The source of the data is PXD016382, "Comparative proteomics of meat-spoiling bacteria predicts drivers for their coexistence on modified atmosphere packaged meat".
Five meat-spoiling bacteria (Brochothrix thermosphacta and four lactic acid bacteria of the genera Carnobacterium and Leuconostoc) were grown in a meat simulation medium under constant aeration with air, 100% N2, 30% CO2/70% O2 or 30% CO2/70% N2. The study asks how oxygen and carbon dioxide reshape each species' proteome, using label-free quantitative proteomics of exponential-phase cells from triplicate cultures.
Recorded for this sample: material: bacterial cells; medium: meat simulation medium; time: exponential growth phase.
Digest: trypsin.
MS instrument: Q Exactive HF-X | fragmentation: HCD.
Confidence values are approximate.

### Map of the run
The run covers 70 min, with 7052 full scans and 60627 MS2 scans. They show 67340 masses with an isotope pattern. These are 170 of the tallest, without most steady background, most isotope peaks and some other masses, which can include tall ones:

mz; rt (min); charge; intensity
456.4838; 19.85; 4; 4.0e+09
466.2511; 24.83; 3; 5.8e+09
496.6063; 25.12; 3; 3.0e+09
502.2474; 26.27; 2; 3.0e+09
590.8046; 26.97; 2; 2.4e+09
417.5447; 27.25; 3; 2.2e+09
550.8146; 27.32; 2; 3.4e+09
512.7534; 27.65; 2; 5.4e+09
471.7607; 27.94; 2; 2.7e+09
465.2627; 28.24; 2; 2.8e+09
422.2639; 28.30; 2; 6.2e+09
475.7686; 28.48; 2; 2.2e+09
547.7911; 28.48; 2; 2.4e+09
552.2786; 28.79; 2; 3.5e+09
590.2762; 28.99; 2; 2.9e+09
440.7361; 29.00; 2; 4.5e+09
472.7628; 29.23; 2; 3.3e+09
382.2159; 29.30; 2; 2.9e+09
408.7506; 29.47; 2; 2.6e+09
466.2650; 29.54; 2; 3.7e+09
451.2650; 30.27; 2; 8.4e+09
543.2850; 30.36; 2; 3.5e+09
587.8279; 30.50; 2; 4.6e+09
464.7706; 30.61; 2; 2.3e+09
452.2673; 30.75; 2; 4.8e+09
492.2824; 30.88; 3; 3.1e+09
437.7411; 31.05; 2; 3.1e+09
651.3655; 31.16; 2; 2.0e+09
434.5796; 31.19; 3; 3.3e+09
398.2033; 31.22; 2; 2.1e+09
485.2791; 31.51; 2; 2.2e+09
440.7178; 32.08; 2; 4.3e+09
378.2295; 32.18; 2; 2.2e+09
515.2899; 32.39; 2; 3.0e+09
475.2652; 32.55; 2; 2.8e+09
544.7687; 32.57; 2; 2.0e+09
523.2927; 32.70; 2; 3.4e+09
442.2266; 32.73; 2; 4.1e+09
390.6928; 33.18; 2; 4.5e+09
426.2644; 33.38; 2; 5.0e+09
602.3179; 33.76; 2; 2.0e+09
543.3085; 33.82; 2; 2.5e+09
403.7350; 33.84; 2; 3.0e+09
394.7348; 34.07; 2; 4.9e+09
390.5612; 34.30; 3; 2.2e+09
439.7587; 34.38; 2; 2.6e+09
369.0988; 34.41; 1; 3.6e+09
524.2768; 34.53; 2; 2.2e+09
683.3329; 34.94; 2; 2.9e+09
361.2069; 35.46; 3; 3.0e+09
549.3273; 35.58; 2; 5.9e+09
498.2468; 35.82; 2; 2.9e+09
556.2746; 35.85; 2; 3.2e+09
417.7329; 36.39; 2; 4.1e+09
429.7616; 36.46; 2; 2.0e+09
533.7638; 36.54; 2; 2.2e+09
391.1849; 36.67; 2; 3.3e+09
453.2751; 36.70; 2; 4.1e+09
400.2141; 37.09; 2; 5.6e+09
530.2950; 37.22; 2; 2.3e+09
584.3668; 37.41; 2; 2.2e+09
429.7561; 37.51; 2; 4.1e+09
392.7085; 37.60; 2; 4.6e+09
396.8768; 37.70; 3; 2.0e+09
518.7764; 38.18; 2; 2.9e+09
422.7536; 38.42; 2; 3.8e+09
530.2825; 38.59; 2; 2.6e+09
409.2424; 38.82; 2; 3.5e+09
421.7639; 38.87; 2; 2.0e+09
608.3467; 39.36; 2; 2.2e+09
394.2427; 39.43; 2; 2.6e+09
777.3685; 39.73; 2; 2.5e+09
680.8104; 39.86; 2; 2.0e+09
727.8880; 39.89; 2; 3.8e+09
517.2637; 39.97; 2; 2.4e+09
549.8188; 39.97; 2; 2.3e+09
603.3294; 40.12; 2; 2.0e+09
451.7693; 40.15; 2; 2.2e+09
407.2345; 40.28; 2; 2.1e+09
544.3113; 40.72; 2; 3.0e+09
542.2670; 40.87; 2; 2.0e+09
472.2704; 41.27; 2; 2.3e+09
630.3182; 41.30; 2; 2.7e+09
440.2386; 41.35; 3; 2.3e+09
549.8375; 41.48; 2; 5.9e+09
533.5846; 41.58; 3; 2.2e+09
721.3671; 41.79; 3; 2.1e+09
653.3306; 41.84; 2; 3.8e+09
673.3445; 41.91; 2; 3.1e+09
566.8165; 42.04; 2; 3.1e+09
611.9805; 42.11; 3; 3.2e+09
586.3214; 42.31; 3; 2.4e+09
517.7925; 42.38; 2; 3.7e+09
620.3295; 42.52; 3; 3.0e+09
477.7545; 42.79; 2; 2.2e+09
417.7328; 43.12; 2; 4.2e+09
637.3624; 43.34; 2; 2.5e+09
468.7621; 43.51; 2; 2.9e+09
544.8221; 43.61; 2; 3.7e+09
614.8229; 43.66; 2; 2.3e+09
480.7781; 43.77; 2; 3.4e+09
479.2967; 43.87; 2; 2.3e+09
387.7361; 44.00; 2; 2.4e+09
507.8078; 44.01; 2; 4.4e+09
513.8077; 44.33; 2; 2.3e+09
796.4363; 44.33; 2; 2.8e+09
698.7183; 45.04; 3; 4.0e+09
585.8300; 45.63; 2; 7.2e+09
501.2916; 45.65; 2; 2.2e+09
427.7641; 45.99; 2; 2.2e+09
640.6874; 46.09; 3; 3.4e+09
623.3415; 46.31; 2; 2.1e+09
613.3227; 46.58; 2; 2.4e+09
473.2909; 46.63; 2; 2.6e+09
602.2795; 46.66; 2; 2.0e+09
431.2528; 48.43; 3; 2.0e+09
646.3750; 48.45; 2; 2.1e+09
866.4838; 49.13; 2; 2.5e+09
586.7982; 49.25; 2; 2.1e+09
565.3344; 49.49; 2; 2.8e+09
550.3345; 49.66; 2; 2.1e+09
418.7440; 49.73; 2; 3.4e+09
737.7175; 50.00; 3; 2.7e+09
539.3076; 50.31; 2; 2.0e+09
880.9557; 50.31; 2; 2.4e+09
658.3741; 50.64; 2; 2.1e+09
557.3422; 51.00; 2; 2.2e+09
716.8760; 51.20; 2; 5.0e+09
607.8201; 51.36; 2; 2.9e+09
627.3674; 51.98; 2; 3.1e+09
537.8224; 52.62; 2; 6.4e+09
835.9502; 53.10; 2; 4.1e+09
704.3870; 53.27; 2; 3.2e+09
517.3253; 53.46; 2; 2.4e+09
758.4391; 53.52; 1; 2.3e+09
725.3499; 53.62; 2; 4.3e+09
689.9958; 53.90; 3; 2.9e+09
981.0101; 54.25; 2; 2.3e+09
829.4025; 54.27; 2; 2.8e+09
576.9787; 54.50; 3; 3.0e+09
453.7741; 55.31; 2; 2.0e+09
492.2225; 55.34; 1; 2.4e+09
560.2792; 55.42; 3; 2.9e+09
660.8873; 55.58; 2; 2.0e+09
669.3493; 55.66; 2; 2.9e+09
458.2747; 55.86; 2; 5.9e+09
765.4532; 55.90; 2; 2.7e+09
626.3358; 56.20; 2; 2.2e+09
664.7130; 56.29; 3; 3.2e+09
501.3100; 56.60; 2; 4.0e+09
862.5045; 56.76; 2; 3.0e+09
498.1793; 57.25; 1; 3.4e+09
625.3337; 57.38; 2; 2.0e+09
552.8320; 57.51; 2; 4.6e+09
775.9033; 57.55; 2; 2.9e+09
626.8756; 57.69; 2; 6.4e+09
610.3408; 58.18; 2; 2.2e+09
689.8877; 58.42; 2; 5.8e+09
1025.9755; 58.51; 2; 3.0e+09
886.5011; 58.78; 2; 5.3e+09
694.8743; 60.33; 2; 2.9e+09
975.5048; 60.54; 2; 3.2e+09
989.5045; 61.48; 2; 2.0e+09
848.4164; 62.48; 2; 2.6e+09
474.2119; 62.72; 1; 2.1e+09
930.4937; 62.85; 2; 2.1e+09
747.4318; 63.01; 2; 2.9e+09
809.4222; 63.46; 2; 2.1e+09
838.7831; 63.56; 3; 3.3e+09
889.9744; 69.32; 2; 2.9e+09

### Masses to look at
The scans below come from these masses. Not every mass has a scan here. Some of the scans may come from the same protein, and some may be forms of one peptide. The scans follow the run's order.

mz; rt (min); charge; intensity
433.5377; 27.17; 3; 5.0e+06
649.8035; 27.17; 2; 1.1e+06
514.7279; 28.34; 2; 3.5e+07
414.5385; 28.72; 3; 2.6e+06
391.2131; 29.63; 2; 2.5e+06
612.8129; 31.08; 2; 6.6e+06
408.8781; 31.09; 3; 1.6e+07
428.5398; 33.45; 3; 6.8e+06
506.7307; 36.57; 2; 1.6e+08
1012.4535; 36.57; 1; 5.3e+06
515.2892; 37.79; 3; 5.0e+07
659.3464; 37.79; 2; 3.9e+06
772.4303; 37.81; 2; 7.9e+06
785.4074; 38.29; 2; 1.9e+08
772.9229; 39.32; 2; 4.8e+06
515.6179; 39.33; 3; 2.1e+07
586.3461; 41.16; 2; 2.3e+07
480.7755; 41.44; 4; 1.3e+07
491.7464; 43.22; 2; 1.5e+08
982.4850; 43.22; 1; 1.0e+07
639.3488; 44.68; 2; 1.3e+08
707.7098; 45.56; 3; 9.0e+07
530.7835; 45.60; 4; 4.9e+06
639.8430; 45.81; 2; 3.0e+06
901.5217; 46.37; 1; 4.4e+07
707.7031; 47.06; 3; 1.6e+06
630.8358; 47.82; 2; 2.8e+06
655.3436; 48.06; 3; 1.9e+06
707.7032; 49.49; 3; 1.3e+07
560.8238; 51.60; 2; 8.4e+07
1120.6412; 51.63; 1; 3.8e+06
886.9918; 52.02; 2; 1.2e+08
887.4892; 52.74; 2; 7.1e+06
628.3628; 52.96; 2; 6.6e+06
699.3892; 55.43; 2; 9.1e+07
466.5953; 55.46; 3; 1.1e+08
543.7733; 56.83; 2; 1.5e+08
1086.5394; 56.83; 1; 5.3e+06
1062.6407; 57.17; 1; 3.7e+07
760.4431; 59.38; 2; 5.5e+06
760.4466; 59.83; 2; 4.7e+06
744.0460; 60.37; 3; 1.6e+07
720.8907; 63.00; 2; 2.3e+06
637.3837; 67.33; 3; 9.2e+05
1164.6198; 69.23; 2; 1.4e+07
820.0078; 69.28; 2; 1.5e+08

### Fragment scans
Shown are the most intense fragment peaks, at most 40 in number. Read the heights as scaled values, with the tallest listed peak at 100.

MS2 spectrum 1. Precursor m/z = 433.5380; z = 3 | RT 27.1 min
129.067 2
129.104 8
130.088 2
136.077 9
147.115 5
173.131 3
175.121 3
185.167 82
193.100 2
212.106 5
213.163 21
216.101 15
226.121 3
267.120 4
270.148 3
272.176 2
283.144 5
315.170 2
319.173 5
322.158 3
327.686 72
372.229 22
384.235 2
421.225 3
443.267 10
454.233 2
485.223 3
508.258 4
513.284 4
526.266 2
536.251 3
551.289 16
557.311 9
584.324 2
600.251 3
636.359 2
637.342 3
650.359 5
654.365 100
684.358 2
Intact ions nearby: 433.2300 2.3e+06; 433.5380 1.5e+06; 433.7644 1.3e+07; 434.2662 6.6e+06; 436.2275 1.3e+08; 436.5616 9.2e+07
Fragment annotation: y1 = 175.121; y2 = 322.158; y3 = 485.223; y4 = 600.251; b5 = 513.284; b6 = 584.324; y3-CH4SO = 421.225; y4-CH4SO = 536.251; immonium Y = 136.077
Possible identities:
#1 GGRIEADDYM[Oxidation]R (90%)
Source protein: NADH:ubiquinone reductase (non-electrogenic) (KII88_06460, A0AB35G001)
Further peaks fit a co-eluting peptide: VIPNAPQK [z=2] - y1 = 147.115; b2 = 213.163; y3 = 372.229; y4 = 443.267; y5 = 557.311; y6 = 654.365

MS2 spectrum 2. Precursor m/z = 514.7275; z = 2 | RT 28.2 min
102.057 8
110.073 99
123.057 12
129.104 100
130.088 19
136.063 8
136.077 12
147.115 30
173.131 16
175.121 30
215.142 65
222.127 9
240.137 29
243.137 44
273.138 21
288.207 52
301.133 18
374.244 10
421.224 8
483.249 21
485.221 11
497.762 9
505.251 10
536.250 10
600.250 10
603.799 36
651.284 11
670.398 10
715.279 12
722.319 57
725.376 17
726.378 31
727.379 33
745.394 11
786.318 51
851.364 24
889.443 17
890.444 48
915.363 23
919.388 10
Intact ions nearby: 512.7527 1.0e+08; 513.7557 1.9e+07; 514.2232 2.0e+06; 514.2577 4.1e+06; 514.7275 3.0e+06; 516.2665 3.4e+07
Against scan 1, this peptide measures about 270.15 Da lighter. Shared peaks include scan 1's y1, y3 and y4. Moved by the same mass: scan 1's b5 to 243.137 (b2 here).
Fragment annotation: y1 = 175.121; y3 = 485.221; y4 = 600.250; y5 = 715.279; y6 = 786.318; y7 = 915.363; b2 = 243.137; y3-CH4SO = 421.224; y4-CH4SO = 536.250; y5-CH4SO = 651.284; y6-CH4SO = 722.319; y7-CH4SO = 851.364; a2 = 215.142; immonium E = 102.057; immonium Y = 136.077
Possible identities:
#1 IEADDYM[Oxidation]R (99%)
Source protein: NADH:ubiquinone reductase (non-electrogenic) (KII88_06460, A0AB35G001)

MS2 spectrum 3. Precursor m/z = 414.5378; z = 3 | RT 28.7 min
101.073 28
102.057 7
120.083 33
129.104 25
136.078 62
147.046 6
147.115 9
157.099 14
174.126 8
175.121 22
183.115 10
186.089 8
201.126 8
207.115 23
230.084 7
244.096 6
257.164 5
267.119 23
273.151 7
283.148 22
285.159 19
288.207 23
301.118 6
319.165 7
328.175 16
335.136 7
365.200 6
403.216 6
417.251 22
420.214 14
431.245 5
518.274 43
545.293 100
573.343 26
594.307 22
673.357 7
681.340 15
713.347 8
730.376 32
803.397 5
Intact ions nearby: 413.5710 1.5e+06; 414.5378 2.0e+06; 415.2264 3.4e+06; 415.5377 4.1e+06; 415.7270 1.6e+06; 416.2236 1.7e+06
Fragment annotation: y1 = 175.121; y2 = 288.207; y3 = 417.251; y5 = 573.343; y7 = 803.397; b5²⁺ = 335.136; immonium E = 102.057; immonium Y = 136.078
Possible identities:
#1 YM[Oxidation]KDN[Deamidated]GVEIR (95%)
Source protein: NADH:ubiquinone reductase (non-electrogenic) (KII88_06460, A0AB35G001)

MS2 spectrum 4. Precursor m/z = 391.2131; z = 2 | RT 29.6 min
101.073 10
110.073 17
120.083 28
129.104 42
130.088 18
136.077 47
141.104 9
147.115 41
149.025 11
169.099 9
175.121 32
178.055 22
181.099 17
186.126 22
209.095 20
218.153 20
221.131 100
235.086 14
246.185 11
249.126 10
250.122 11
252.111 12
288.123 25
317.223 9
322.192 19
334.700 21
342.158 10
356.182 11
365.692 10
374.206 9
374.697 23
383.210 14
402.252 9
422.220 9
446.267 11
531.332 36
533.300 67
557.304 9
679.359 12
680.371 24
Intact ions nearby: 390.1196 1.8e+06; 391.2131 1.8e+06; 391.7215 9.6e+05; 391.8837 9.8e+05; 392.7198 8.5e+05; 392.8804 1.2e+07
Fragment annotation: y1 = 147.115; y2 = 246.185; y3 = 317.223; y4 = 446.267; y5 = 533.300; y6 = 680.371; b2 = 249.126; y1-H2O = 129.104; y1-NH3 = 130.088; a2 = 221.131; internal SEA = 288.123; immonium F = 120.083
Possible identities:
#1 TFSEAVK (99%)
Source protein: NADH:ubiquinone reductase (non-electrogenic) (KII88_06460, A0AB35G001)

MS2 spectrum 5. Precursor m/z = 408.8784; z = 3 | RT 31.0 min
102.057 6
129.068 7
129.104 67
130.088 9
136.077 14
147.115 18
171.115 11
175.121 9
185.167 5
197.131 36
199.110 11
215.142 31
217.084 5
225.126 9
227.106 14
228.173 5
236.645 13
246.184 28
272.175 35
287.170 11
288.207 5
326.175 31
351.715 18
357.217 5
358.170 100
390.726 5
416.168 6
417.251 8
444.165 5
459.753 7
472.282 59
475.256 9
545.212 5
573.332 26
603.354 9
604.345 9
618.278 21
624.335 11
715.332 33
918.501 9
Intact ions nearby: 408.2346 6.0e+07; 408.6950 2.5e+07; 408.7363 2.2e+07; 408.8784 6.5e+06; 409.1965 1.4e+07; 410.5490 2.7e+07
Against scan 3, the neutral mass is about 16.98 Da lighter. Recurring here: that scan's y1, y2 and y3.
Fragment annotation: y1 = 175.121; y2 = 288.207; y3 = 417.251; immonium E = 102.057; immonium Y = 136.077
Possible identities:
#1 YMKDNGVEIR (90%)
Source protein: NADH:ubiquinone reductase (non-electrogenic) (KII88_06460, A0AB35G001)

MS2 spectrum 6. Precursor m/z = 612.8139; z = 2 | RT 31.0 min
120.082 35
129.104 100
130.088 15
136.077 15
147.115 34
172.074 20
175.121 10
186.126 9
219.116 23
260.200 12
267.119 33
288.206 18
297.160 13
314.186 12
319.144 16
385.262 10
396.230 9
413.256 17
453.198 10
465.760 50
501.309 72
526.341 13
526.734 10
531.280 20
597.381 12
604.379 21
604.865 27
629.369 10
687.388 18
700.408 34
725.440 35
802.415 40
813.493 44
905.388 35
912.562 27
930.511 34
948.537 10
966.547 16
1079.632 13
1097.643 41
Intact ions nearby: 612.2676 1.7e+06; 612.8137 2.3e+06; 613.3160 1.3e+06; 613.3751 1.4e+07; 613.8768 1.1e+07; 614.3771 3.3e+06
Fragment annotation: y1 = 175.121; y2 = 288.206; y6 = 687.388; y7 = 802.415; y8 = 930.511; y8²⁺ = 465.760; y9²⁺ = 531.280; a2 = 267.119; immonium Y = 136.077
Possible identities:
#1 YMKDNGVEIR (99%)
Source protein: NADH:ubiquinone reductase (non-electrogenic) (KII88_06460, A0AB35G001)

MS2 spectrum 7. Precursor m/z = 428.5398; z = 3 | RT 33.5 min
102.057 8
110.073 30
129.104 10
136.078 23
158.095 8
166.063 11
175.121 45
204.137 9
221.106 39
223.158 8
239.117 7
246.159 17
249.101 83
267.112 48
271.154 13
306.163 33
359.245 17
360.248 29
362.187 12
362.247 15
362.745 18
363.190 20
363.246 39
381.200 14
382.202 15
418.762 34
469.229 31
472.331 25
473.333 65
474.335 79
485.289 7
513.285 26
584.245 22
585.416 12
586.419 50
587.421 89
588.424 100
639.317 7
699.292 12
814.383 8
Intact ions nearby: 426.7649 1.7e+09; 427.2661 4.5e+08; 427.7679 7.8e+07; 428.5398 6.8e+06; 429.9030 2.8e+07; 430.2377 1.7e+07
Fragment annotation: y1 = 175.121; y2 = 306.163; y3 = 469.229; y5 = 699.292; b3 = 271.154; b5 = 513.285; b8 = 814.383; y1-NH3 = 158.095; a5 = 485.289; immonium E = 102.057; immonium Y = 136.078
Possible identities:
#1 GGRIEADDYMR selected as M+1 (99%)
Source protein: NADH:ubiquinone reductase (non-electrogenic) (KII88_06460, A0AB35G001)

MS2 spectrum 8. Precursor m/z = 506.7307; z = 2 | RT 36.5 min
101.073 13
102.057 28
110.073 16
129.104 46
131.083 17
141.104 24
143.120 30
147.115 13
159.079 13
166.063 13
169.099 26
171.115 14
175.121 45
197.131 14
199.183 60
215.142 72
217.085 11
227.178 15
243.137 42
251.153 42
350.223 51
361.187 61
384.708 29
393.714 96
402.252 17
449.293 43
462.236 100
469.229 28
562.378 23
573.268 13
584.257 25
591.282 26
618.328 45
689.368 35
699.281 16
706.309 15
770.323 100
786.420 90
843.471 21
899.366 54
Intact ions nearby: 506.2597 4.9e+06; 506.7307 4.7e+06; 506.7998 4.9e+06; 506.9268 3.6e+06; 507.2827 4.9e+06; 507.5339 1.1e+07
Relative to scan 2, this peptide measures about 15.99 Da lighter. Shared peaks include that scan's b2 and y1. Shifted by that mass: scan 2's y3 to 469.229, y4 to 584.257, y5 to 699.281, y6 to 770.323, y7 to 899.366.
Fragment annotation: y1 = 175.121; y3 = 469.229; y4 = 584.257; y5 = 699.281; y6 = 770.323; y7 = 899.366; b2 = 243.137; a2 = 215.142; immonium E = 102.057
Possible identities:
#1 IEADDYMR (99%)
Source protein: NADH:ubiquinone reductase (non-electrogenic) (KII88_06460, A0AB35G001)

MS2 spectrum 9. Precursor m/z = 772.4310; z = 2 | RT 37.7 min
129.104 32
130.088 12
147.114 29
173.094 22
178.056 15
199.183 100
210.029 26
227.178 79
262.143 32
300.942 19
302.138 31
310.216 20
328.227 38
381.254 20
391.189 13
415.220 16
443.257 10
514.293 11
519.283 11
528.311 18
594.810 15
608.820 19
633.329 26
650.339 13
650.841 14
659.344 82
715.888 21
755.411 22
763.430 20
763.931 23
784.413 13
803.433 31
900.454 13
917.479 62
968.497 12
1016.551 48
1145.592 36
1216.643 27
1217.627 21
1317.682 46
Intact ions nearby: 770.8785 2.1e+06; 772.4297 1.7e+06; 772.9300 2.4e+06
Fragment annotation: y1 = 147.114; y2 = 262.143; y3 = 391.189; y4 = 519.283; y5 = 633.329; y7 = 803.433; y8 = 917.479; y9 = 1016.551; y10 = 1145.592; y11 = 1216.643; y11²⁺ = 608.820; y12 = 1317.682; y12²⁺ = 659.344; y13²⁺ = 715.888; b2 = 227.178; b3 = 328.227; b5 = 528.311; y1-H2O = 129.104; y1-NH3 = 130.088; y8-NH3 = 900.454; y12-H2O²⁺ = 650.339; b3-H2O = 310.216; b4-H2O = 381.254; a2 = 199.183; parent-H2O²⁺ = 763.430; internal TA = 173.094; internal TAE = 302.138; y12-H2O²⁺+i = 650.841; parent-H2O²⁺+i = 763.931
Possible identities:
#1 LLTAEVNGINKEDK (99%)
Source protein: NADH:ubiquinone reductase (non-electrogenic) (KII88_06460, A0AB35G001)

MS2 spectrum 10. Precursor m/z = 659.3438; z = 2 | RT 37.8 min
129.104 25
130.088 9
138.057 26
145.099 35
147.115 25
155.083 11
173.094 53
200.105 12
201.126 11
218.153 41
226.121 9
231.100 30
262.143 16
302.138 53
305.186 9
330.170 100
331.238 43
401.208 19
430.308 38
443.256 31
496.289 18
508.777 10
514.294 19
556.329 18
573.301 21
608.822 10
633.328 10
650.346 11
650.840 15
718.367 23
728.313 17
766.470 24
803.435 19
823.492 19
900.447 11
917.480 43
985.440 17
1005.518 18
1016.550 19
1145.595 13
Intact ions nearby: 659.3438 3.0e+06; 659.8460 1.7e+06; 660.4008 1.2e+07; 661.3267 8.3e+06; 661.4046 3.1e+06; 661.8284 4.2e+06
Compared with scan 9, this peptide measures about 226.17 Da lighter. The two peak together, so the shorter may have broken off the longer in the ion source. The peaks in common include scan 9's y1, y2, y5, y7, y8, y9, y10 and y11²⁺. Shifted by that mass: scan 9's b5 to 302.138 (b3 here).
Fragment annotation: y1 = 147.115; y2 = 262.143; y5 = 633.328; y7 = 803.435; y8 = 917.480; y9 = 1016.550; y9²⁺ = 508.777; y10 = 1145.595; y10²⁺ = 573.301; y11²⁺ = 608.822; b2 = 173.094; b3 = 302.138; b4 = 401.208; y1-H2O = 129.104; y1-NH3 = 130.088; y8-NH3 = 900.447; b2-H2O = 155.083; a2 = 145.099
Possible identities:
#1 TAEVNGINKEDK (99%)
Source protein: NADH:ubiquinone reductase (non-electrogenic) (KII88_06460, A0AB35G001)

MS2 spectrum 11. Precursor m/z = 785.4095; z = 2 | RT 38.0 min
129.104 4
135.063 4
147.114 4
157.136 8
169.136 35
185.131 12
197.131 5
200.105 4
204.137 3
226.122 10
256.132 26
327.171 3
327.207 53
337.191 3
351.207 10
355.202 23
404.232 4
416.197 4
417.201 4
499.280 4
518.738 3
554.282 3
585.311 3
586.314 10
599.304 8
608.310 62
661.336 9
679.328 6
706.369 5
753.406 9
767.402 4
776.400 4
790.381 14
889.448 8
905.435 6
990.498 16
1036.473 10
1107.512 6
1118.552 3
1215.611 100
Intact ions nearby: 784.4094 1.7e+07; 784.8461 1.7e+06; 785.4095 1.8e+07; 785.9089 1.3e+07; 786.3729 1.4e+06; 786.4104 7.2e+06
Fragment annotation: y4 = 404.232; y7 = 661.336; y8 = 790.381; y9 = 889.448; y10 = 990.498; y11 = 1118.552; y12 = 1215.611; y12²⁺ = 608.310; y14²⁺ = 706.369; b3 = 256.132; b4 = 355.202; y12-H2O²⁺ = 599.304; b4-H2O = 337.191; a4 = 327.207; parent-H2O²⁺ = 776.400; internal PV-CO = 169.136; internal PV = 197.131; internal PQ = 226.122; internal PQT = 327.171; internal GPVP = 351.207
Possible identities:
#1 TGPVPQTVEGAESAAR (99%)
Source protein: NADH:ubiquinone reductase (non-electrogenic) (KII88_06460, A0AB35G001)

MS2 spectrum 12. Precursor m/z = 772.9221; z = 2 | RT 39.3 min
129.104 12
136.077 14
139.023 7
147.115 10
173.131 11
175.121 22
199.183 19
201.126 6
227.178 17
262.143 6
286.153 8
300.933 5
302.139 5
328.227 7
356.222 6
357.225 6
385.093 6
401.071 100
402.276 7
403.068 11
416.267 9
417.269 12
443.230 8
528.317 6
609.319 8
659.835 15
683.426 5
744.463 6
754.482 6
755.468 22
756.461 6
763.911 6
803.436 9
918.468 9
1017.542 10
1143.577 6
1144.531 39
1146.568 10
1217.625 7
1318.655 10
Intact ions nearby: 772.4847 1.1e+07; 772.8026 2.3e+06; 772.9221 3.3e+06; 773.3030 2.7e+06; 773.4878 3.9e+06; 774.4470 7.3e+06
Against scan 9, the neutral mass is about 0.98 Da heavier. Shared peaks include that scan's b2, b3, y1, y2 and y7. Shifted by that mass: that scan's y8 to 918.468, y9 to 1017.542, y10 to 1146.568, y11 to 1217.625, y12 to 1318.655.
Fragment annotation: y1 = 147.115; y2 = 262.143; y7 = 803.436; y8 = 918.468; y9 = 1017.542; y10 = 1146.568; y11 = 1217.625; y12 = 1318.655; y12²⁺ = 659.835; b2 = 227.178; b3 = 328.227; y1-H2O = 129.104; a2 = 199.183; parent-H2O²⁺ = 763.911; internal TAE = 302.139
Possible identities:
#1 LLTAEVN[Deamidated]GINKEDK (98%)
Source protein: NADH:ubiquinone reductase (non-electrogenic) (KII88_06460, A0AB35G001)

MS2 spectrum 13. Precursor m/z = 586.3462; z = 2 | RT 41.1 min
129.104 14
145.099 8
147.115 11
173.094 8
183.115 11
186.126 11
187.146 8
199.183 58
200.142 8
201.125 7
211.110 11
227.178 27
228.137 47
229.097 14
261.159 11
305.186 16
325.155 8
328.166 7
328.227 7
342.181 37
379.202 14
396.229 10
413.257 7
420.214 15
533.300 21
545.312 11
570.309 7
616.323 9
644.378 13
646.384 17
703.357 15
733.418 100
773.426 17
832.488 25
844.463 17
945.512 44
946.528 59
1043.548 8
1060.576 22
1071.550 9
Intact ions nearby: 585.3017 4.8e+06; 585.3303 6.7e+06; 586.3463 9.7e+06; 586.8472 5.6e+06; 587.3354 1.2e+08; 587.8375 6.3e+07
Compared with scan 9, the neutral mass is about 372.17 Da lighter. Shared peaks include that scan's b2, b3 and y1. Moved by the same mass: that scan's y5 to 261.159 (y2 here), y8 to 545.312 (y5 here), y9 to 644.378 (y6 here), y10 to 773.426 (y7 here), y11 to 844.463 (y8 here).
Fragment annotation: y1 = 147.115; y2 = 261.159; y5 = 545.312; y6 = 644.378; y7 = 773.426; y8 = 844.463; y9 = 945.512; b2 = 227.178; b3 = 328.227; y1-H2O = 129.104; y4-H2O = 413.257; a2 = 199.183
Possible identities:
#1 LLTAEVNGINK (99%)
Source protein: NADH:ubiquinone reductase (non-electrogenic) (KII88_06460, A0AB35G001)
Further peaks fit a co-eluting peptide: INNVSIIDSAK [z=2] - b2 = 228.137; y3 = 305.186; b3 = 342.181; y4 = 420.214; y5 = 533.300; y6 = 646.384; y7 = 733.418; y8 = 832.488; y9 = 946.528; y10 = 1060.576

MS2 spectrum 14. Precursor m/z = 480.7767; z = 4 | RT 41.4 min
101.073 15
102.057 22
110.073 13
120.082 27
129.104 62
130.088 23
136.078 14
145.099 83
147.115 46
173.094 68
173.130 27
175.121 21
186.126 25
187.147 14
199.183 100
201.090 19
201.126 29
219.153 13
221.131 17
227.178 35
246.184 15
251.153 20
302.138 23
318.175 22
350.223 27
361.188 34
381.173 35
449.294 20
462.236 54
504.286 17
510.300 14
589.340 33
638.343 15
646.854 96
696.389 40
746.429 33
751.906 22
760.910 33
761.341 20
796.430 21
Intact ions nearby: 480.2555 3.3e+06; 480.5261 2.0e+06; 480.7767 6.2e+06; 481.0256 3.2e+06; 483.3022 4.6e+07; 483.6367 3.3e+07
Fragment annotation: y1 = 147.115; y2 = 246.184; y8²⁺ = 504.286; y10²⁺ = 589.340; y11²⁺ = 646.854; y12²⁺ = 696.389; y13²⁺ = 760.910; y14²⁺ = 796.430; b2 = 227.178; y1-H2O = 129.104; y1-NH3 = 130.088; y11-NH3²⁺ = 638.343; y13-H2O²⁺ = 751.906; b5-H2O = 510.300; a2 = 199.183; internal TA-CO = 145.099; internal TA = 173.094; internal AE = 201.090; internal TAE = 302.138; immonium E = 102.057; immonium F = 120.082
Possible identities:
#1 LLTAEVN[Deamidated]GINKEDKFVK selected as M+1 (90%)
Source protein: NADH:ubiquinone reductase (non-electrogenic) (KII88_06460, A0AB35G001)

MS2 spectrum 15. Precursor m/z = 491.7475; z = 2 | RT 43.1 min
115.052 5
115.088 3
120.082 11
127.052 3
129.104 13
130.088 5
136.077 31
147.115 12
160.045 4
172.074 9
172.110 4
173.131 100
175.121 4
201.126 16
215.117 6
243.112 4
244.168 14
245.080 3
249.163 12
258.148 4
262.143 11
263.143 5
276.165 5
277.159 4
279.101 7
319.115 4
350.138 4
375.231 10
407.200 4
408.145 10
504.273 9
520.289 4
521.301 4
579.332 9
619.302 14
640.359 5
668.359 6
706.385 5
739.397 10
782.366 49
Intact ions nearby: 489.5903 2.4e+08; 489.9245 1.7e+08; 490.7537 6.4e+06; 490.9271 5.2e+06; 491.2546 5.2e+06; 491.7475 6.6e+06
Fragment annotation: y1 = 147.115; y2 = 262.143; y3 = 375.231; y4 = 504.273; y5 = 619.302; y6 = 782.366; b2 = 201.126; y1-H2O = 129.104; y1-NH3 = 130.088; a2 = 173.131; internal DE = 245.080; internal LY-CO = 249.163; internal LY = 277.159; internal YD = 279.101; internal YDE = 408.145; immonium Y = 136.077
Possible identities:
#1 SLYDELDK (99%)
Source protein: NADH:ubiquinone reductase (non-electrogenic) (KII88_06460, A0AB35G001)

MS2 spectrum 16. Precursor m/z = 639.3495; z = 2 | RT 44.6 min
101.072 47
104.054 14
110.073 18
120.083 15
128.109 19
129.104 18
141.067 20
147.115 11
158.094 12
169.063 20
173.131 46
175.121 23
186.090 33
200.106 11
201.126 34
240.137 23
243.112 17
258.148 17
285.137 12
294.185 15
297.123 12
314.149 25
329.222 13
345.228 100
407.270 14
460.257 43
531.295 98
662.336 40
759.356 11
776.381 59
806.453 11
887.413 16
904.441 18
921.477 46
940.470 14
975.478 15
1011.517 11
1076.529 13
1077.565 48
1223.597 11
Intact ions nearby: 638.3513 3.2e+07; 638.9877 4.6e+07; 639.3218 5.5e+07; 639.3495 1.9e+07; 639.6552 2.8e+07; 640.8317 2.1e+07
Fragment annotation: y1 = 147.115; y2 = 294.185; y3 = 407.270; y7 = 806.453; y8 = 921.477; y10 = 1077.565; b2 = 201.126; b3 = 258.148; y1-H2O = 129.104; b3-H2O = 240.137; a2 = 173.131; immonium F = 120.083
Possible identities:
#1 VTGVDENGVIFK (99%)
Source protein: NADH:ubiquinone reductase (non-electrogenic) (KII88_06460, A0AB35G001)
Further peaks fit a co-eluting peptide: ANQLQHFTAQNMADGLR [z=3] - y1 = 175.121; b2 = 186.090; b3 = 314.149; y3 = 345.228; y4 = 460.257; y5 = 531.295; y6 = 662.336; y7 = 776.381; y8 = 904.441; b8 = 940.470; y9 = 975.478; b9 = 1011.517; y10 = 1076.529; y11 = 1223.597

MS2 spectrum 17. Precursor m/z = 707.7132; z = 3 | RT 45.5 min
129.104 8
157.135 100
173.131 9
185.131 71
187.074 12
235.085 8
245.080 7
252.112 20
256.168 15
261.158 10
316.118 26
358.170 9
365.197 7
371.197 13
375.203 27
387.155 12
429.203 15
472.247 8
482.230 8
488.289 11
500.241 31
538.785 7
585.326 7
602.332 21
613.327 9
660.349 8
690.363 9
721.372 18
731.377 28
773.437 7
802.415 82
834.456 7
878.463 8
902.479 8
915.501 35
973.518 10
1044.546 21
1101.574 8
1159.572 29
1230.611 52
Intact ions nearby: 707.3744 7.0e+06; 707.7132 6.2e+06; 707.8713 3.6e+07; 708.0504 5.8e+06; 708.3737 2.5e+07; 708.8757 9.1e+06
Fragment annotation: y5 = 660.349; y6 = 773.437; y7 = 902.479; y8 = 973.518; y9 = 1044.546; y10 = 1101.574; y16²⁺ = 878.463; b2 = 252.112; b3 = 365.197; b6 = 721.372; b7 = 834.456; b10²⁺ = 538.785; b2-NH3 = 235.085
Possible identities:
#1 NHIENIIGQGAAELDQNKR selected as M+1 (99%)
Source protein: NADH:ubiquinone reductase (non-electrogenic) (KII88_06460, A0AB35G001)

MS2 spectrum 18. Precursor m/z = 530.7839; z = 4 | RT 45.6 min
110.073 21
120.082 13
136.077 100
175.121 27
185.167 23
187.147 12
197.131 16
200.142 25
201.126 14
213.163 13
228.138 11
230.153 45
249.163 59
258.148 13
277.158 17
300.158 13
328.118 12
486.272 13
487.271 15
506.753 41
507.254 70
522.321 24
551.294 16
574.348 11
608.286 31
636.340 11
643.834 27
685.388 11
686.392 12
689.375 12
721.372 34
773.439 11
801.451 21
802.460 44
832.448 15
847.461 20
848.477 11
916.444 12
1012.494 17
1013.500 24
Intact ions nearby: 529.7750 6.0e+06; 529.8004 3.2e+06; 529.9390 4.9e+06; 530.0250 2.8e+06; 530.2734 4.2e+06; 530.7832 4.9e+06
Fragment annotation: y1 = 175.121; y6 = 773.439; y10²⁺ = 551.294; y12²⁺ = 643.834; b5 = 608.286; b6 = 721.372; immonium H = 110.073
Possible identities:
#1 NHIENIIGQGAAELDQNKR (85%)
#2 anything else (15%)
Source protein: NADH:ubiquinone reductase (non-electrogenic) (KII88_06460, A0AB35G001)

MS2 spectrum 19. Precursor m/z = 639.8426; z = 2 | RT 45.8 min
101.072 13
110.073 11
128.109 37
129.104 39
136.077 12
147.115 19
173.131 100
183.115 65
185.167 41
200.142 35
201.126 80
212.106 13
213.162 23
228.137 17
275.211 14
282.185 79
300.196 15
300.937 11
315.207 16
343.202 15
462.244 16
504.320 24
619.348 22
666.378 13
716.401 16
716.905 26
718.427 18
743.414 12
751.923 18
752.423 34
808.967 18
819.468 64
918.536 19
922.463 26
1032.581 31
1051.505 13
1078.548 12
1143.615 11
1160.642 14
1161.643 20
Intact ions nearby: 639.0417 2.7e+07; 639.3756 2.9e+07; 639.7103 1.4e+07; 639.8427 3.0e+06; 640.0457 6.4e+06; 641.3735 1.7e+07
Fragment annotation: no ion series assigned
Possible identities: none found

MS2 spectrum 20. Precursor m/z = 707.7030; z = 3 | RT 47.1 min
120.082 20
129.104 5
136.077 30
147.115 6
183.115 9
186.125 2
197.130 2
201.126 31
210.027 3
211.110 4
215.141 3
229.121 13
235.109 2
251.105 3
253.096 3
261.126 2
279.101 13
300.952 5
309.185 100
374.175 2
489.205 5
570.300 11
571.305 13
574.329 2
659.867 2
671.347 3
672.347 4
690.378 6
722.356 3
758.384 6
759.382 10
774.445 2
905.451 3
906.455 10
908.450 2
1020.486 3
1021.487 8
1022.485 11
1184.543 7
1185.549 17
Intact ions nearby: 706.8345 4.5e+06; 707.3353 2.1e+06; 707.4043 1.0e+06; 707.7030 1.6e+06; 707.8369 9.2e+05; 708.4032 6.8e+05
Fragment annotation: no ion series assigned
Possible identities: unassigned

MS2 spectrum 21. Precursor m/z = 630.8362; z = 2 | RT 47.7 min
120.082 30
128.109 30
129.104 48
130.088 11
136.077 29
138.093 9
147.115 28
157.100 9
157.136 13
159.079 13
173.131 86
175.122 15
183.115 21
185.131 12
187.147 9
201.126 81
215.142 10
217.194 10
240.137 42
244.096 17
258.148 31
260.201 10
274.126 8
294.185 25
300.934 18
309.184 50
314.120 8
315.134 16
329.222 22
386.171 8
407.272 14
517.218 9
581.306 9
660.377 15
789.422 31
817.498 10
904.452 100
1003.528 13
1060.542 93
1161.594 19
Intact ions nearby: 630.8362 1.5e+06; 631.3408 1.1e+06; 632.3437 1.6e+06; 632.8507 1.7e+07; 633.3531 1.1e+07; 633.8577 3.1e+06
Relative to scan 16, the neutral mass is about 17.03 Da lighter. Shared peaks include scan 16's b2, b3, y1, y2 and y3. Shifted by that mass: scan 16's y7 to 789.422, y8 to 904.452, y10 to 1060.542.
Fragment annotation: y1 = 147.115; y2 = 294.185; y3 = 407.272; y6 = 660.377; y7 = 789.422; y8 = 904.452; y9 = 1003.528; y10 = 1060.542; y11 = 1161.594; b2 = 201.126; b3 = 258.148; y1-H2O = 129.104; y1-NH3 = 130.088; b2-H2O = 183.115; b3-H2O = 240.137; a2 = 173.131; internal GV = 157.100; internal TG = 159.079; immonium F = 120.082
Possible identities:
#1 VTGVDEN[Ammonia-loss]GVIFK (70%)
#2 anything else (30%)
Source protein: NADH:ubiquinone reductase (non-electrogenic) (KII88_06460, A0AB35G001), if the peptide is right

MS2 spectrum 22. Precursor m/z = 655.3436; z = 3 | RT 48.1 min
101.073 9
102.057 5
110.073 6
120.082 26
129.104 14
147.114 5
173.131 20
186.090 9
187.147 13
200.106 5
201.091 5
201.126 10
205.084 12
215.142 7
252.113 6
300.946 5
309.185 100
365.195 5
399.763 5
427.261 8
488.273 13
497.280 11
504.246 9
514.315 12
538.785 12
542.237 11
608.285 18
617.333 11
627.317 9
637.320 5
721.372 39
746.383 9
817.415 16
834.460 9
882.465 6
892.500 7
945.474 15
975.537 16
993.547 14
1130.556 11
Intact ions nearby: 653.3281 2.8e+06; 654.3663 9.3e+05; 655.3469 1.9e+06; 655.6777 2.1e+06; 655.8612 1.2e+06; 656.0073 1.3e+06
Relative to scan 18, this peptide measures about 156.10 Da lighter. Shared peaks include that scan's b5 and b6. Shifted by that mass: that scan's y6 to 617.333 (y5 here).
Fragment annotation: y1 = 147.114; y4 = 504.246; y5 = 617.333; y6 = 746.383; y7 = 817.415; y9 = 945.474; y11 = 1130.556; b2 = 252.113; b3 = 365.195; b5 = 608.285; b6 = 721.372; b7 = 834.460; b10²⁺ = 538.785; y1-H2O = 129.104; internal GAA = 200.106; immonium Q = 101.073; immonium E = 102.057; immonium H = 110.073
Possible identities:
#1 NHIENIIGQGAAELDQNK (99%)
Source protein: NADH:ubiquinone reductase (non-electrogenic) (KII88_06460, A0AB35G001)

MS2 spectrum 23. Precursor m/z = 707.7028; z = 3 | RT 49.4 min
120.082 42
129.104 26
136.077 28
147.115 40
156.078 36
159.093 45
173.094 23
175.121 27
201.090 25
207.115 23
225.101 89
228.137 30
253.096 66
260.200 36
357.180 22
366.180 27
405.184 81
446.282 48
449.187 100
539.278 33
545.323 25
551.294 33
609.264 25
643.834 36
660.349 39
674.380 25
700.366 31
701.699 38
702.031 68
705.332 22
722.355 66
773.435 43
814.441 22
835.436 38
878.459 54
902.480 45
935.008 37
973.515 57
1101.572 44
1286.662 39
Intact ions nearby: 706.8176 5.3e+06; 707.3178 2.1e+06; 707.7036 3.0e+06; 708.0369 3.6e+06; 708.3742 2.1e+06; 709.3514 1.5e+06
Against scan 18, this peptide measures about 0.98 Da heavier. The peaks in common include scan 18's y1, y6, y10²⁺ and y12²⁺. Moved by the same mass: that scan's b5 to 609.264, b6 to 722.355.
Fragment annotation: y1 = 175.121; y4 = 545.323; y5 = 660.349; y6 = 773.435; y7 = 902.480; y8 = 973.515; y10 = 1101.572; y10²⁺ = 551.294; y12 = 1286.662; y12²⁺ = 643.834; y13²⁺ = 700.366; y16²⁺ = 878.459; y17²⁺ = 935.008; b2 = 253.096; b3 = 366.180; b5 = 609.264; b6 = 722.355; b7 = 835.436; b10²⁺ = 539.278; b6-NH3 = 705.332; a2 = 225.101; parent-H2O³⁺ = 701.699; parent-NH3³⁺ = 702.031; internal AE-CO = 173.094; internal AE = 201.090; internal NI = 228.137; internal IEN = 357.180
Possible identities:
#1 N[Deamidated]HIENIIGQGAAELDQNKR (95%)
Source protein: NADH:ubiquinone reductase (non-electrogenic) (KII88_06460, A0AB35G001)

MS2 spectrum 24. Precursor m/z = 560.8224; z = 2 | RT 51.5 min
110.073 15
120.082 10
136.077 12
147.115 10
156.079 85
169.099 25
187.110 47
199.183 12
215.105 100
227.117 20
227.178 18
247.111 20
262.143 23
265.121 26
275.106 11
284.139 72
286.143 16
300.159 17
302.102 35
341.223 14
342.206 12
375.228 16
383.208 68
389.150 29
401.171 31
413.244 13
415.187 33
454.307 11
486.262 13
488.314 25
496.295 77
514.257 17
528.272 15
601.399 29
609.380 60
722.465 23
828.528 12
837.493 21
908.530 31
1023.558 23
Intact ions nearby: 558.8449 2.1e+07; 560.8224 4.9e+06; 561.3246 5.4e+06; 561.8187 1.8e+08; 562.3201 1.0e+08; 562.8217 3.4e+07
Fragment annotation: y1 = 147.115; y2 = 262.143; y3 = 375.228; y4 = 488.314; y5 = 601.399; y7 = 828.528; b2-H2O = 275.106; b3-H2O = 389.150; a2 = 265.121; internal NII = 341.223; internal LID = 342.206; internal NIIL = 454.307; immonium Y = 136.077
Possible identities:
#1 EYNIILIDK (99%)
Source protein: NADH:ubiquinone reductase (non-electrogenic) (KII88_06460, A0AB35G001)

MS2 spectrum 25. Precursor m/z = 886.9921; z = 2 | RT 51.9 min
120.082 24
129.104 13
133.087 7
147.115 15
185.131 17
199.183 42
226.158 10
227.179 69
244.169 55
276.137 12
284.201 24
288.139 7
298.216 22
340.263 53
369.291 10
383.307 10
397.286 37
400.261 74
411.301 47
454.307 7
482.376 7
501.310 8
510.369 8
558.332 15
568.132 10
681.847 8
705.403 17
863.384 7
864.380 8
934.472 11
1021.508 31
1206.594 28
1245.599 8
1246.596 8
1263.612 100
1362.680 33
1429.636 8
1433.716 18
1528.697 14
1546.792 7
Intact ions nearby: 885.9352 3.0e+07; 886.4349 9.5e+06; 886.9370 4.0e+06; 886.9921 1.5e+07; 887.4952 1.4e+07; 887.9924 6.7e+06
Fragment annotation: y1 = 147.115; y4 = 400.261; y5 = 501.310; y6 = 558.332; y7 = 705.403; y9 = 934.472; y10 = 1021.508; y12 = 1206.594; y13 = 1263.612; y14 = 1362.680; y14²⁺ = 681.847; y15 = 1433.716; y16 = 1546.792; b2 = 227.179; b3 = 340.263; b4 = 411.301; b5 = 510.369; y1-H2O = 129.104; y13-H2O = 1245.599; y13-NH3 = 1246.596; a2 = 199.183; a4 = 383.307; a5 = 482.376; internal LA = 185.131; internal LAV = 284.201; internal ILA = 298.216; internal ILAV = 397.286; immonium F = 120.082
Possible identities:
#1 LILAVGGQSNDFGTPGVK (99%)
Source protein: NADH:ubiquinone reductase (non-electrogenic) (KII88_06460, A0AB35G001)

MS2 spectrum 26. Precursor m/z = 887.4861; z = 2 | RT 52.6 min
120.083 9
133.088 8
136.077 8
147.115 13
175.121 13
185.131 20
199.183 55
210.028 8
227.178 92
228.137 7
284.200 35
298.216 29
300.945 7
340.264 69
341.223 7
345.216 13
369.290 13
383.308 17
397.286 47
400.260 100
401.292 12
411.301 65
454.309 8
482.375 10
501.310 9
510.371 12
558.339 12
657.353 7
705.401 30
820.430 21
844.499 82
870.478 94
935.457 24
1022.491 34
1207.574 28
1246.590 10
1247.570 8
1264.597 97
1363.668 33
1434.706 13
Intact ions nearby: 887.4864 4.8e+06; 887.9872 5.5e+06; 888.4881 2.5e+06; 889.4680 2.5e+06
Compared with scan 25, this peptide measures about 0.99 Da heavier. Recurring here: that scan's b2, b3, b4, b5, y1, y4, y5 and y7. Moved by the same mass: scan 25's y9 to 935.457, y10 to 1022.491, y12 to 1207.574, y13 to 1264.597, y14 to 1363.668.
Fragment annotation: y1 = 147.115; y4 = 400.260; y5 = 501.310; y7 = 705.401; y8 = 820.430; y9 = 935.457; y10 = 1022.491; y12 = 1207.574; y13 = 1264.597; y14 = 1363.668; y15 = 1434.706; b2 = 227.178; b3 = 340.264; b4 = 411.301; b5 = 510.371; y13-H2O = 1246.590; y13-NH3 = 1247.570; a2 = 199.183; a4 = 383.308; a5 = 482.375; internal LA = 185.131; internal AVG = 228.137; internal LAV = 284.200; internal ILA = 298.216; internal LAVG = 341.223; internal ILAV = 397.286; immonium F = 120.083
Possible identities:
#1 LILAVGGQSN[Deamidated]DFGTPGVK (99%)
Source protein: NADH:ubiquinone reductase (non-electrogenic) (KII88_06460, A0AB35G001)

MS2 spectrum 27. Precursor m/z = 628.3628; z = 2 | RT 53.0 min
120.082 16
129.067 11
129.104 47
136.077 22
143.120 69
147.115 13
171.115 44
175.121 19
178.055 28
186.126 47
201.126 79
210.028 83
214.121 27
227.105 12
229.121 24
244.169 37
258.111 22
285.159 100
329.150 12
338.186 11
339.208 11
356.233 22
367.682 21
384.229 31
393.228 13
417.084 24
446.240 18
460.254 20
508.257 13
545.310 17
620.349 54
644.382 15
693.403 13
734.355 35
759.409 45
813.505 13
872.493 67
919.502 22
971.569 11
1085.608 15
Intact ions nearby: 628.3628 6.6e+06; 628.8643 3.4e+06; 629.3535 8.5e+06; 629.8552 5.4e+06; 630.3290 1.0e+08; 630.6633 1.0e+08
Fragment annotation: y1 = 175.121; y6 = 759.409; y7 = 872.493; y8 = 971.569; y9 = 1085.608; b2 = 171.115; b3 = 285.159; b4 = 384.229; a2 = 143.120; a4 = 356.233
Possible identities:
#1 LGNVLWSTPLR (90%)
Source protein: NADH:ubiquinone reductase (non-electrogenic) (KII88_06460, A0AB35G001)

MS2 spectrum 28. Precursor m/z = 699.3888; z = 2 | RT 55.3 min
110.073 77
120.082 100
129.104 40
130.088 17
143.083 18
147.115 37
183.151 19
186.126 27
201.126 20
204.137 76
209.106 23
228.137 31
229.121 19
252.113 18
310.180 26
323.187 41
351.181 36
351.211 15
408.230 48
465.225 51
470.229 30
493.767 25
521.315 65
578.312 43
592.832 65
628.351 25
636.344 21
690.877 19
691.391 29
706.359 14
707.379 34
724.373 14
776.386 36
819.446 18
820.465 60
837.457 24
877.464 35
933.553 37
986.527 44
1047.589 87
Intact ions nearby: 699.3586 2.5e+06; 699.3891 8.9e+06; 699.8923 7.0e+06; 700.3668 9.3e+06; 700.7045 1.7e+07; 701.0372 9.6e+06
Fragment annotation: y1 = 147.115; y2 = 204.137; y3 = 351.211; y4 = 408.230; y5 = 521.315; y6 = 636.344; y7 = 707.379; y8 = 820.465; y9 = 933.553; y10 = 1047.589; y11²⁺ = 592.832; y12²⁺ = 628.351; b2 = 143.083; b4 = 351.181; b5 = 465.225; b6 = 578.312; b7 = 691.391; b9 = 877.464; y1-H2O = 129.104; y1-NH3 = 130.088; a3 = 186.126; a4 = 323.187; parent-NH3²⁺ = 690.877; internal DL-CO = 201.126; internal AH = 209.106; internal NI = 228.137; internal DL = 229.121; internal HN = 252.113; immonium H = 110.073; immonium F = 120.082
Possible identities:
#1 AAAHNILADLGFGK (99%)
Source protein: a variant or close relative of NADH:ubiquinone reductase (non-electrogenic) (KII88_06460, A0AB35G001)

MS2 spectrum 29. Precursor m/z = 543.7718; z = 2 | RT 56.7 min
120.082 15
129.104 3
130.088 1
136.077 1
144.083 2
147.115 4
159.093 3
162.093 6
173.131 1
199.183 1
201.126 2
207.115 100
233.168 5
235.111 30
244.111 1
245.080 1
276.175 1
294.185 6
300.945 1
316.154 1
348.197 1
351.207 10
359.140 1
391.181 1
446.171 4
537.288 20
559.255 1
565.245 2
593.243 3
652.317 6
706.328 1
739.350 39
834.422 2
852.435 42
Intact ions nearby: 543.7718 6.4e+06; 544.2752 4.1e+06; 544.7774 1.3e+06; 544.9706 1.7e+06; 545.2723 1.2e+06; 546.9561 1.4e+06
Fragment annotation: y1 = 147.115; y2 = 294.185; y3 = 351.207; y4 = 537.288; y5 = 652.317; y6 = 739.350; y7 = 852.435; b2 = 235.111; b3 = 348.197; y1-H2O = 129.104; y1-NH3 = 130.088; y2-H2O = 276.175; y7-H2O = 834.422; a2 = 207.115; internal IS-CO = 173.131; internal IS = 201.126; internal WG = 244.111; internal ISD = 316.154; internal DWG = 359.140; internal WGF = 391.181; internal SDWG = 446.171; immonium F = 120.082; immonium W = 159.093
Possible identities:
#1 SFISDWGFK (99%)
Source protein: NADH:ubiquinone reductase (non-electrogenic) (KII88_06460, A0AB35G001)

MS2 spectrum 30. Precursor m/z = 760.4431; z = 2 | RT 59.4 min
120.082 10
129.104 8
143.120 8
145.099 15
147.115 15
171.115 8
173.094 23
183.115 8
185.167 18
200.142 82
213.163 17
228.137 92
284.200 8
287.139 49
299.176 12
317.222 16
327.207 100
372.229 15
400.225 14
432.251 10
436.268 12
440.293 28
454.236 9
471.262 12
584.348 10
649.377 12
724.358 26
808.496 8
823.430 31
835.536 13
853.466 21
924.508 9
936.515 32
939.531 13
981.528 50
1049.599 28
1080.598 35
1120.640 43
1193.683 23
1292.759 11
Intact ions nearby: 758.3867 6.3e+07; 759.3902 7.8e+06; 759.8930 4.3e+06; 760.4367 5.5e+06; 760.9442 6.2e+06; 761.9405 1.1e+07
Fragment annotation: y1 = 147.115; y7 = 649.377; y9 = 853.466; y10 = 924.508; y11 = 981.528; y12 = 1080.598; y13 = 1193.683; y14 = 1292.759; b2 = 228.137; b3 = 327.207; b4 = 440.293; y1-H2O = 129.104; a2 = 200.142; internal IV-CO = 185.167; internal IV = 213.163; immonium F = 120.082
Possible identities:
#1 NIVIVGAGFGGVFAAK (99%)
Source protein: NADH:ubiquinone reductase (non-electrogenic) (KII88_06460, A0AB35G001)
Further peaks fit a co-eluting peptide: TANIALLVYEDGIK [z=2] - b2 = 173.094; b3 = 287.139; y3 = 317.222; b4 = 400.225; y4 = 432.251; b5 = 471.262; b6 = 584.348; y6 = 724.358; y7 = 823.430; y8 = 936.515; y9 = 1049.599; y10 = 1120.640

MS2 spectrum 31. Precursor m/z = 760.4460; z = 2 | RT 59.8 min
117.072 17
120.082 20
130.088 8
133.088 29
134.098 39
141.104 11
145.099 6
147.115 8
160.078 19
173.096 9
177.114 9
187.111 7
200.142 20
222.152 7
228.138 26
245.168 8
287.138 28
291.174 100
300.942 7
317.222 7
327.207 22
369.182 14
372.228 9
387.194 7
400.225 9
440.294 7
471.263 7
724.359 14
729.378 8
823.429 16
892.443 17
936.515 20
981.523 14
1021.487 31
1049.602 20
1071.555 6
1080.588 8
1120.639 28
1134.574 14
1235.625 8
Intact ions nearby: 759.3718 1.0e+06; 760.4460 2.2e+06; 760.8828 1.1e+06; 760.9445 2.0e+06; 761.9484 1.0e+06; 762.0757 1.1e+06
The same precursor as scan 30 and at about the same time. Shared peaks include that scan's b2, b3, b4, y1, y11 and y12.
Fragment annotation: y1 = 147.115; y11 = 981.523; y12 = 1080.588; b2 = 228.138; b3 = 327.207; b4 = 440.294; y1-NH3 = 130.088; a2 = 200.142; immonium F = 120.082
Possible identities:
#1 NIVIVGAGFGGVFAAK (90%)
Source protein: NADH:ubiquinone reductase (non-electrogenic) (KII88_06460, A0AB35G001)
Further peaks fit a co-eluting peptide: TANIALLVYEDGIK [z=2] - b2 = 173.096; b3 = 287.138; y3 = 317.222; b4 = 400.225; b5 = 471.263; y6 = 724.359; y7 = 823.429; y8 = 936.515; y9 = 1049.602; y10 = 1120.639

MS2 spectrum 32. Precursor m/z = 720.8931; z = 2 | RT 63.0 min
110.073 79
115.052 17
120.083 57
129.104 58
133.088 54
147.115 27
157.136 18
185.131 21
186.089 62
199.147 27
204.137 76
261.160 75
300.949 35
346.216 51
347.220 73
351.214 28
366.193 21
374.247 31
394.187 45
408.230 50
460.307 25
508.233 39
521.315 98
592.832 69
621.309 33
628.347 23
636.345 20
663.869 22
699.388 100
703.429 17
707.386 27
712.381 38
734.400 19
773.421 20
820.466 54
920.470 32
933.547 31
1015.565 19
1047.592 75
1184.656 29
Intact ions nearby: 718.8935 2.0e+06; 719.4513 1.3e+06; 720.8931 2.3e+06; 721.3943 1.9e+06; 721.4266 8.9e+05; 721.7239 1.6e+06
Relative to scan 28, the neutral mass is about 43.01 Da heavier. Recurring here: scan 28's y5, y6, y7, y8, y9, y10, y11²⁺ and y12²⁺. Moved by the same mass: that scan's b2 to 186.089, b4 to 394.187, b5 to 508.233, b6 to 621.309, b7 to 734.400.
Fragment annotation: y1 = 147.115; y2 = 204.137; y3 = 351.214; y4 = 408.230; y5 = 521.315; y6 = 636.345; y7 = 707.386; y8 = 820.466; y9 = 933.547; y10 = 1047.592; y11 = 1184.656; y11²⁺ = 592.832; y12²⁺ = 628.347; y13²⁺ = 663.869; b1 = 115.052; b2 = 186.089; b4 = 394.187; b5 = 508.233; b6 = 621.309; b7 = 734.400; b9 = 920.470; y1-H2O = 129.104; a4 = 366.193; parent-NH3²⁺ = 712.381; internal LA-CO = 157.136; internal LA = 185.131; immonium H = 110.073; immonium F = 120.083
Possible identities:
#1 [Carbamyl]-AAAHNILADLGFGK (90%)
Source protein: a variant or close relative of NADH:ubiquinone reductase (non-electrogenic) (KII88_06460, A0AB35G001)

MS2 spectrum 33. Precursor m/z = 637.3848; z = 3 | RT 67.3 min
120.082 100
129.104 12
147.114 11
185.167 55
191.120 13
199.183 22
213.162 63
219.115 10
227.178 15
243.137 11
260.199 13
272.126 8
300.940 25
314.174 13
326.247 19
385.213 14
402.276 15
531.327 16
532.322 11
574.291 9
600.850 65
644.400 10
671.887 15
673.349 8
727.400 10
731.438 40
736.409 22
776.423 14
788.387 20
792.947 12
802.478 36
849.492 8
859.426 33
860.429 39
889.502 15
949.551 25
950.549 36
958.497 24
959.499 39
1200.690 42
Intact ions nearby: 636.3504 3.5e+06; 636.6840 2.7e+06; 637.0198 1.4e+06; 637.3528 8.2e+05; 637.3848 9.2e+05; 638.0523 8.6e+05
Fragment annotation: y4 = 531.327; y6 = 776.423; y7 = 889.502; y10 = 1200.690; y10²⁺ = 600.850; y12²⁺ = 671.887; y13²⁺ = 736.409; y14²⁺ = 792.947; y15²⁺ = 849.492; b2 = 213.162; b3 = 326.247; y13-H2O²⁺ = 727.400; b15-NH3²⁺ = 802.478; a2 = 185.167; internal LL-CO = 199.183; internal LL = 227.178; internal LE = 243.137; internal EAA = 272.126; internal LEA = 314.174; internal LEAA = 385.213
Possible identities:
#1 LVLLEAAPTILNMLKDR (99%)
Source protein: NADH:ubiquinone reductase (non-electrogenic) (KII88_06460, A0AB35G001)

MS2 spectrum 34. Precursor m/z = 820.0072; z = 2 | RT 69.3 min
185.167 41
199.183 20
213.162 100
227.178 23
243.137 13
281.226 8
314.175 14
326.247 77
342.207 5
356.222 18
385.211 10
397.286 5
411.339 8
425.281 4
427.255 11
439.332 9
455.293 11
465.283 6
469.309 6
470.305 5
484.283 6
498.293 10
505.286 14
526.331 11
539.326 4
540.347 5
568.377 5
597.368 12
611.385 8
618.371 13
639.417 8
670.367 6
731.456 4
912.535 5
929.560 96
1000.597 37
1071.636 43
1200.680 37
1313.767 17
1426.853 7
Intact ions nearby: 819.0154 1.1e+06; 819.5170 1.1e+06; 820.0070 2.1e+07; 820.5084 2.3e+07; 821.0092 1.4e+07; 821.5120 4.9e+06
Compared with scan 33, this peptide measures about 271.13 Da lighter. Recurring here: scan 33's b2 and b3. Moved by the same mass, divided by the ion's charge: that scan's y6 to 505.286 (y4 here), y7 to 618.371 (y5 here), y10 to 929.560 (y8 here), y10²⁺ to 465.283 (y8²⁺ here).
Fragment annotation: y4 = 505.286; y5 = 618.371; y6 = 731.456; y8 = 929.560; y8²⁺ = 465.283; y9 = 1000.597; y10 = 1071.636; y11 = 1200.680; y12 = 1313.767; y13 = 1426.853; b2 = 213.162; b3 = 326.247; b4 = 439.332; b5 = 568.377; b6 = 639.417; y8-NH3 = 912.535; a2 = 185.167; a4 = 411.339; internal LL-CO = 199.183; internal LL = 227.178; internal LE = 243.137; internal LEA = 314.175; internal LLE = 356.222; internal LEAA = 385.211; internal PTIL = 425.281; internal VLLE = 455.293; internal PTILN = 539.326; internal PTILNM = 670.367
Possible identities:
#1 LVLLEAAPTILNMLK (99%)
Source protein: NADH:ubiquinone reductase (non-electrogenic) (KII88_06460, A0AB35G001)

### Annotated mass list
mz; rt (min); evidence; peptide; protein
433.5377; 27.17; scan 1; GGRIEADDYM[Oxidation]R; NADH:ubiquinone reductase (non-electrogenic) (A0AB35G001)
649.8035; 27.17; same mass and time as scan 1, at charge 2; GGRIEADDYM[Oxidation]R; NADH:ubiquinone reductase (non-electrogenic) (A0AB35G001)
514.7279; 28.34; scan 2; IEADDYM[Oxidation]R; NADH:ubiquinone reductase (non-electrogenic) (A0AB35G001)
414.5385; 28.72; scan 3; YM[Oxidation]KDN[Deamidated]GVEIR; NADH:ubiquinone reductase (non-electrogenic) (A0AB35G001)
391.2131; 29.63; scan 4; TFSEAVK; NADH:ubiquinone reductase (non-electrogenic) (A0AB35G001)
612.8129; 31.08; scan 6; YMKDNGVEIR; NADH:ubiquinone reductase (non-electrogenic) (A0AB35G001)
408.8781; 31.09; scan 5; YMKDNGVEIR; NADH:ubiquinone reductase (non-electrogenic) (A0AB35G001)
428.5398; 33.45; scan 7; GGRIEADDYMR selected as M+1; NADH:ubiquinone reductase (non-electrogenic) (A0AB35G001)
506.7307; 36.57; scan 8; IEADDYMR; NADH:ubiquinone reductase (non-electrogenic) (A0AB35G001)
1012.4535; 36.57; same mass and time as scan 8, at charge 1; IEADDYMR; NADH:ubiquinone reductase (non-electrogenic) (A0AB35G001)
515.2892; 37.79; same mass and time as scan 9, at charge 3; LLTAEVNGINKEDK; NADH:ubiquinone reductase (non-electrogenic) (A0AB35G001)
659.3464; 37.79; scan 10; TAEVNGINKEDK; NADH:ubiquinone reductase (non-electrogenic) (A0AB35G001)
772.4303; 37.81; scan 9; LLTAEVNGINKEDK; NADH:ubiquinone reductase (non-electrogenic) (A0AB35G001)
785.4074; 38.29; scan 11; TGPVPQTVEGAESAAR; NADH:ubiquinone reductase (non-electrogenic) (A0AB35G001)
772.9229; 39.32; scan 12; LLTAEVN[Deamidated]GINKEDK; NADH:ubiquinone reductase (non-electrogenic) (A0AB35G001)
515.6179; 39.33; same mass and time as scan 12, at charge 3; LLTAEVN[Deamidated]GINKEDK; NADH:ubiquinone reductase (non-electrogenic) (A0AB35G001)
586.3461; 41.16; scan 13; LLTAEVNGINK; NADH:ubiquinone reductase (non-electrogenic) (A0AB35G001)
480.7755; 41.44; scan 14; LLTAEVN[Deamidated]GINKEDKFVK selected as M+1; NADH:ubiquinone reductase (non-electrogenic) (A0AB35G001)
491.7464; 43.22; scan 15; SLYDELDK; NADH:ubiquinone reductase (non-electrogenic) (A0AB35G001)
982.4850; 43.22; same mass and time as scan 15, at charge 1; SLYDELDK; NADH:ubiquinone reductase (non-electrogenic) (A0AB35G001)
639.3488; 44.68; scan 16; VTGVDENGVIFK; NADH:ubiquinone reductase (non-electrogenic) (A0AB35G001)
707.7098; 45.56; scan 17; NHIENIIGQGAAELDQNKR selected as M+1; NADH:ubiquinone reductase (non-electrogenic) (A0AB35G001)
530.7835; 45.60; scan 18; NHIENIIGQGAAELDQNKR; NADH:ubiquinone reductase (non-electrogenic) (A0AB35G001)
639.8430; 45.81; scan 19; not assigned; -
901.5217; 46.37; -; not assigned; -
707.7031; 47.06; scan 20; not assigned; -
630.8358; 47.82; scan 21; VTGVDEN[Ammonia-loss]GVIFK (uncertain); NADH:ubiquinone reductase (non-electrogenic) (A0AB35G001), if the peptide is right
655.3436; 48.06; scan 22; NHIENIIGQGAAELDQNK; NADH:ubiquinone reductase (non-electrogenic) (A0AB35G001)
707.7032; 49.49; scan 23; N[Deamidated]HIENIIGQGAAELDQNKR; NADH:ubiquinone reductase (non-electrogenic) (A0AB35G001)
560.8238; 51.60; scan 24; EYNIILIDK; NADH:ubiquinone reductase (non-electrogenic) (A0AB35G001)
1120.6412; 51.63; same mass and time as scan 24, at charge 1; EYNIILIDK; NADH:ubiquinone reductase (non-electrogenic) (A0AB35G001)
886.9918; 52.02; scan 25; LILAVGGQSNDFGTPGVK; NADH:ubiquinone reductase (non-electrogenic) (A0AB35G001)
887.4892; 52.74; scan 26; LILAVGGQSN[Deamidated]DFGTPGVK; NADH:ubiquinone reductase (non-electrogenic) (A0AB35G001)
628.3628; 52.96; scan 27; LGNVLWSTPLR; NADH:ubiquinone reductase (non-electrogenic) (A0AB35G001)
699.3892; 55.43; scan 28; AAAHNILADLGFGK; a variant or close relative of NADH:ubiquinone reductase (non-electrogenic) (A0AB35G001)
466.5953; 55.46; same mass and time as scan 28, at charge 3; AAAHNILADLGFGK; a variant or close relative of NADH:ubiquinone reductase (non-electrogenic) (A0AB35G001)
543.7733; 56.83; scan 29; SFISDWGFK; NADH:ubiquinone reductase (non-electrogenic) (A0AB35G001)
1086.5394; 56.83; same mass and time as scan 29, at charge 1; SFISDWGFK; NADH:ubiquinone reductase (non-electrogenic) (A0AB35G001)
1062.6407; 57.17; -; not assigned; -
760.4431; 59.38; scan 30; NIVIVGAGFGGVFAAK; NADH:ubiquinone reductase (non-electrogenic) (A0AB35G001)
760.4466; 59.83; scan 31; NIVIVGAGFGGVFAAK; NADH:ubiquinone reductase (non-electrogenic) (A0AB35G001)
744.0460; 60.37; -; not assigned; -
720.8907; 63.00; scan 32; [Carbamyl]-AAAHNILADLGFGK; a variant or close relative of NADH:ubiquinone reductase (non-electrogenic) (A0AB35G001)
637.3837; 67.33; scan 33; LVLLEAAPTILNMLKDR; NADH:ubiquinone reductase (non-electrogenic) (A0AB35G001)
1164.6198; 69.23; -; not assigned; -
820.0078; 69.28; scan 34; LVLLEAAPTILNMLK; NADH:ubiquinone reductase (non-electrogenic) (A0AB35G001)

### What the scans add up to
- Scans 1, 2, 3, 4, 5, 6, 7, 8, 9, 10, 11, 12, 13, 14, 15, 16, 17, 18, 22, 23, 24, 25, 26, 27, 28, 29, 30, 31, 32, 33 and 34: 21 peptides of NADH:ubiquinone reductase (non-electrogenic) (KII88_06460, A0AB35G001) or of its close relatives. Scan 21 may belong here too.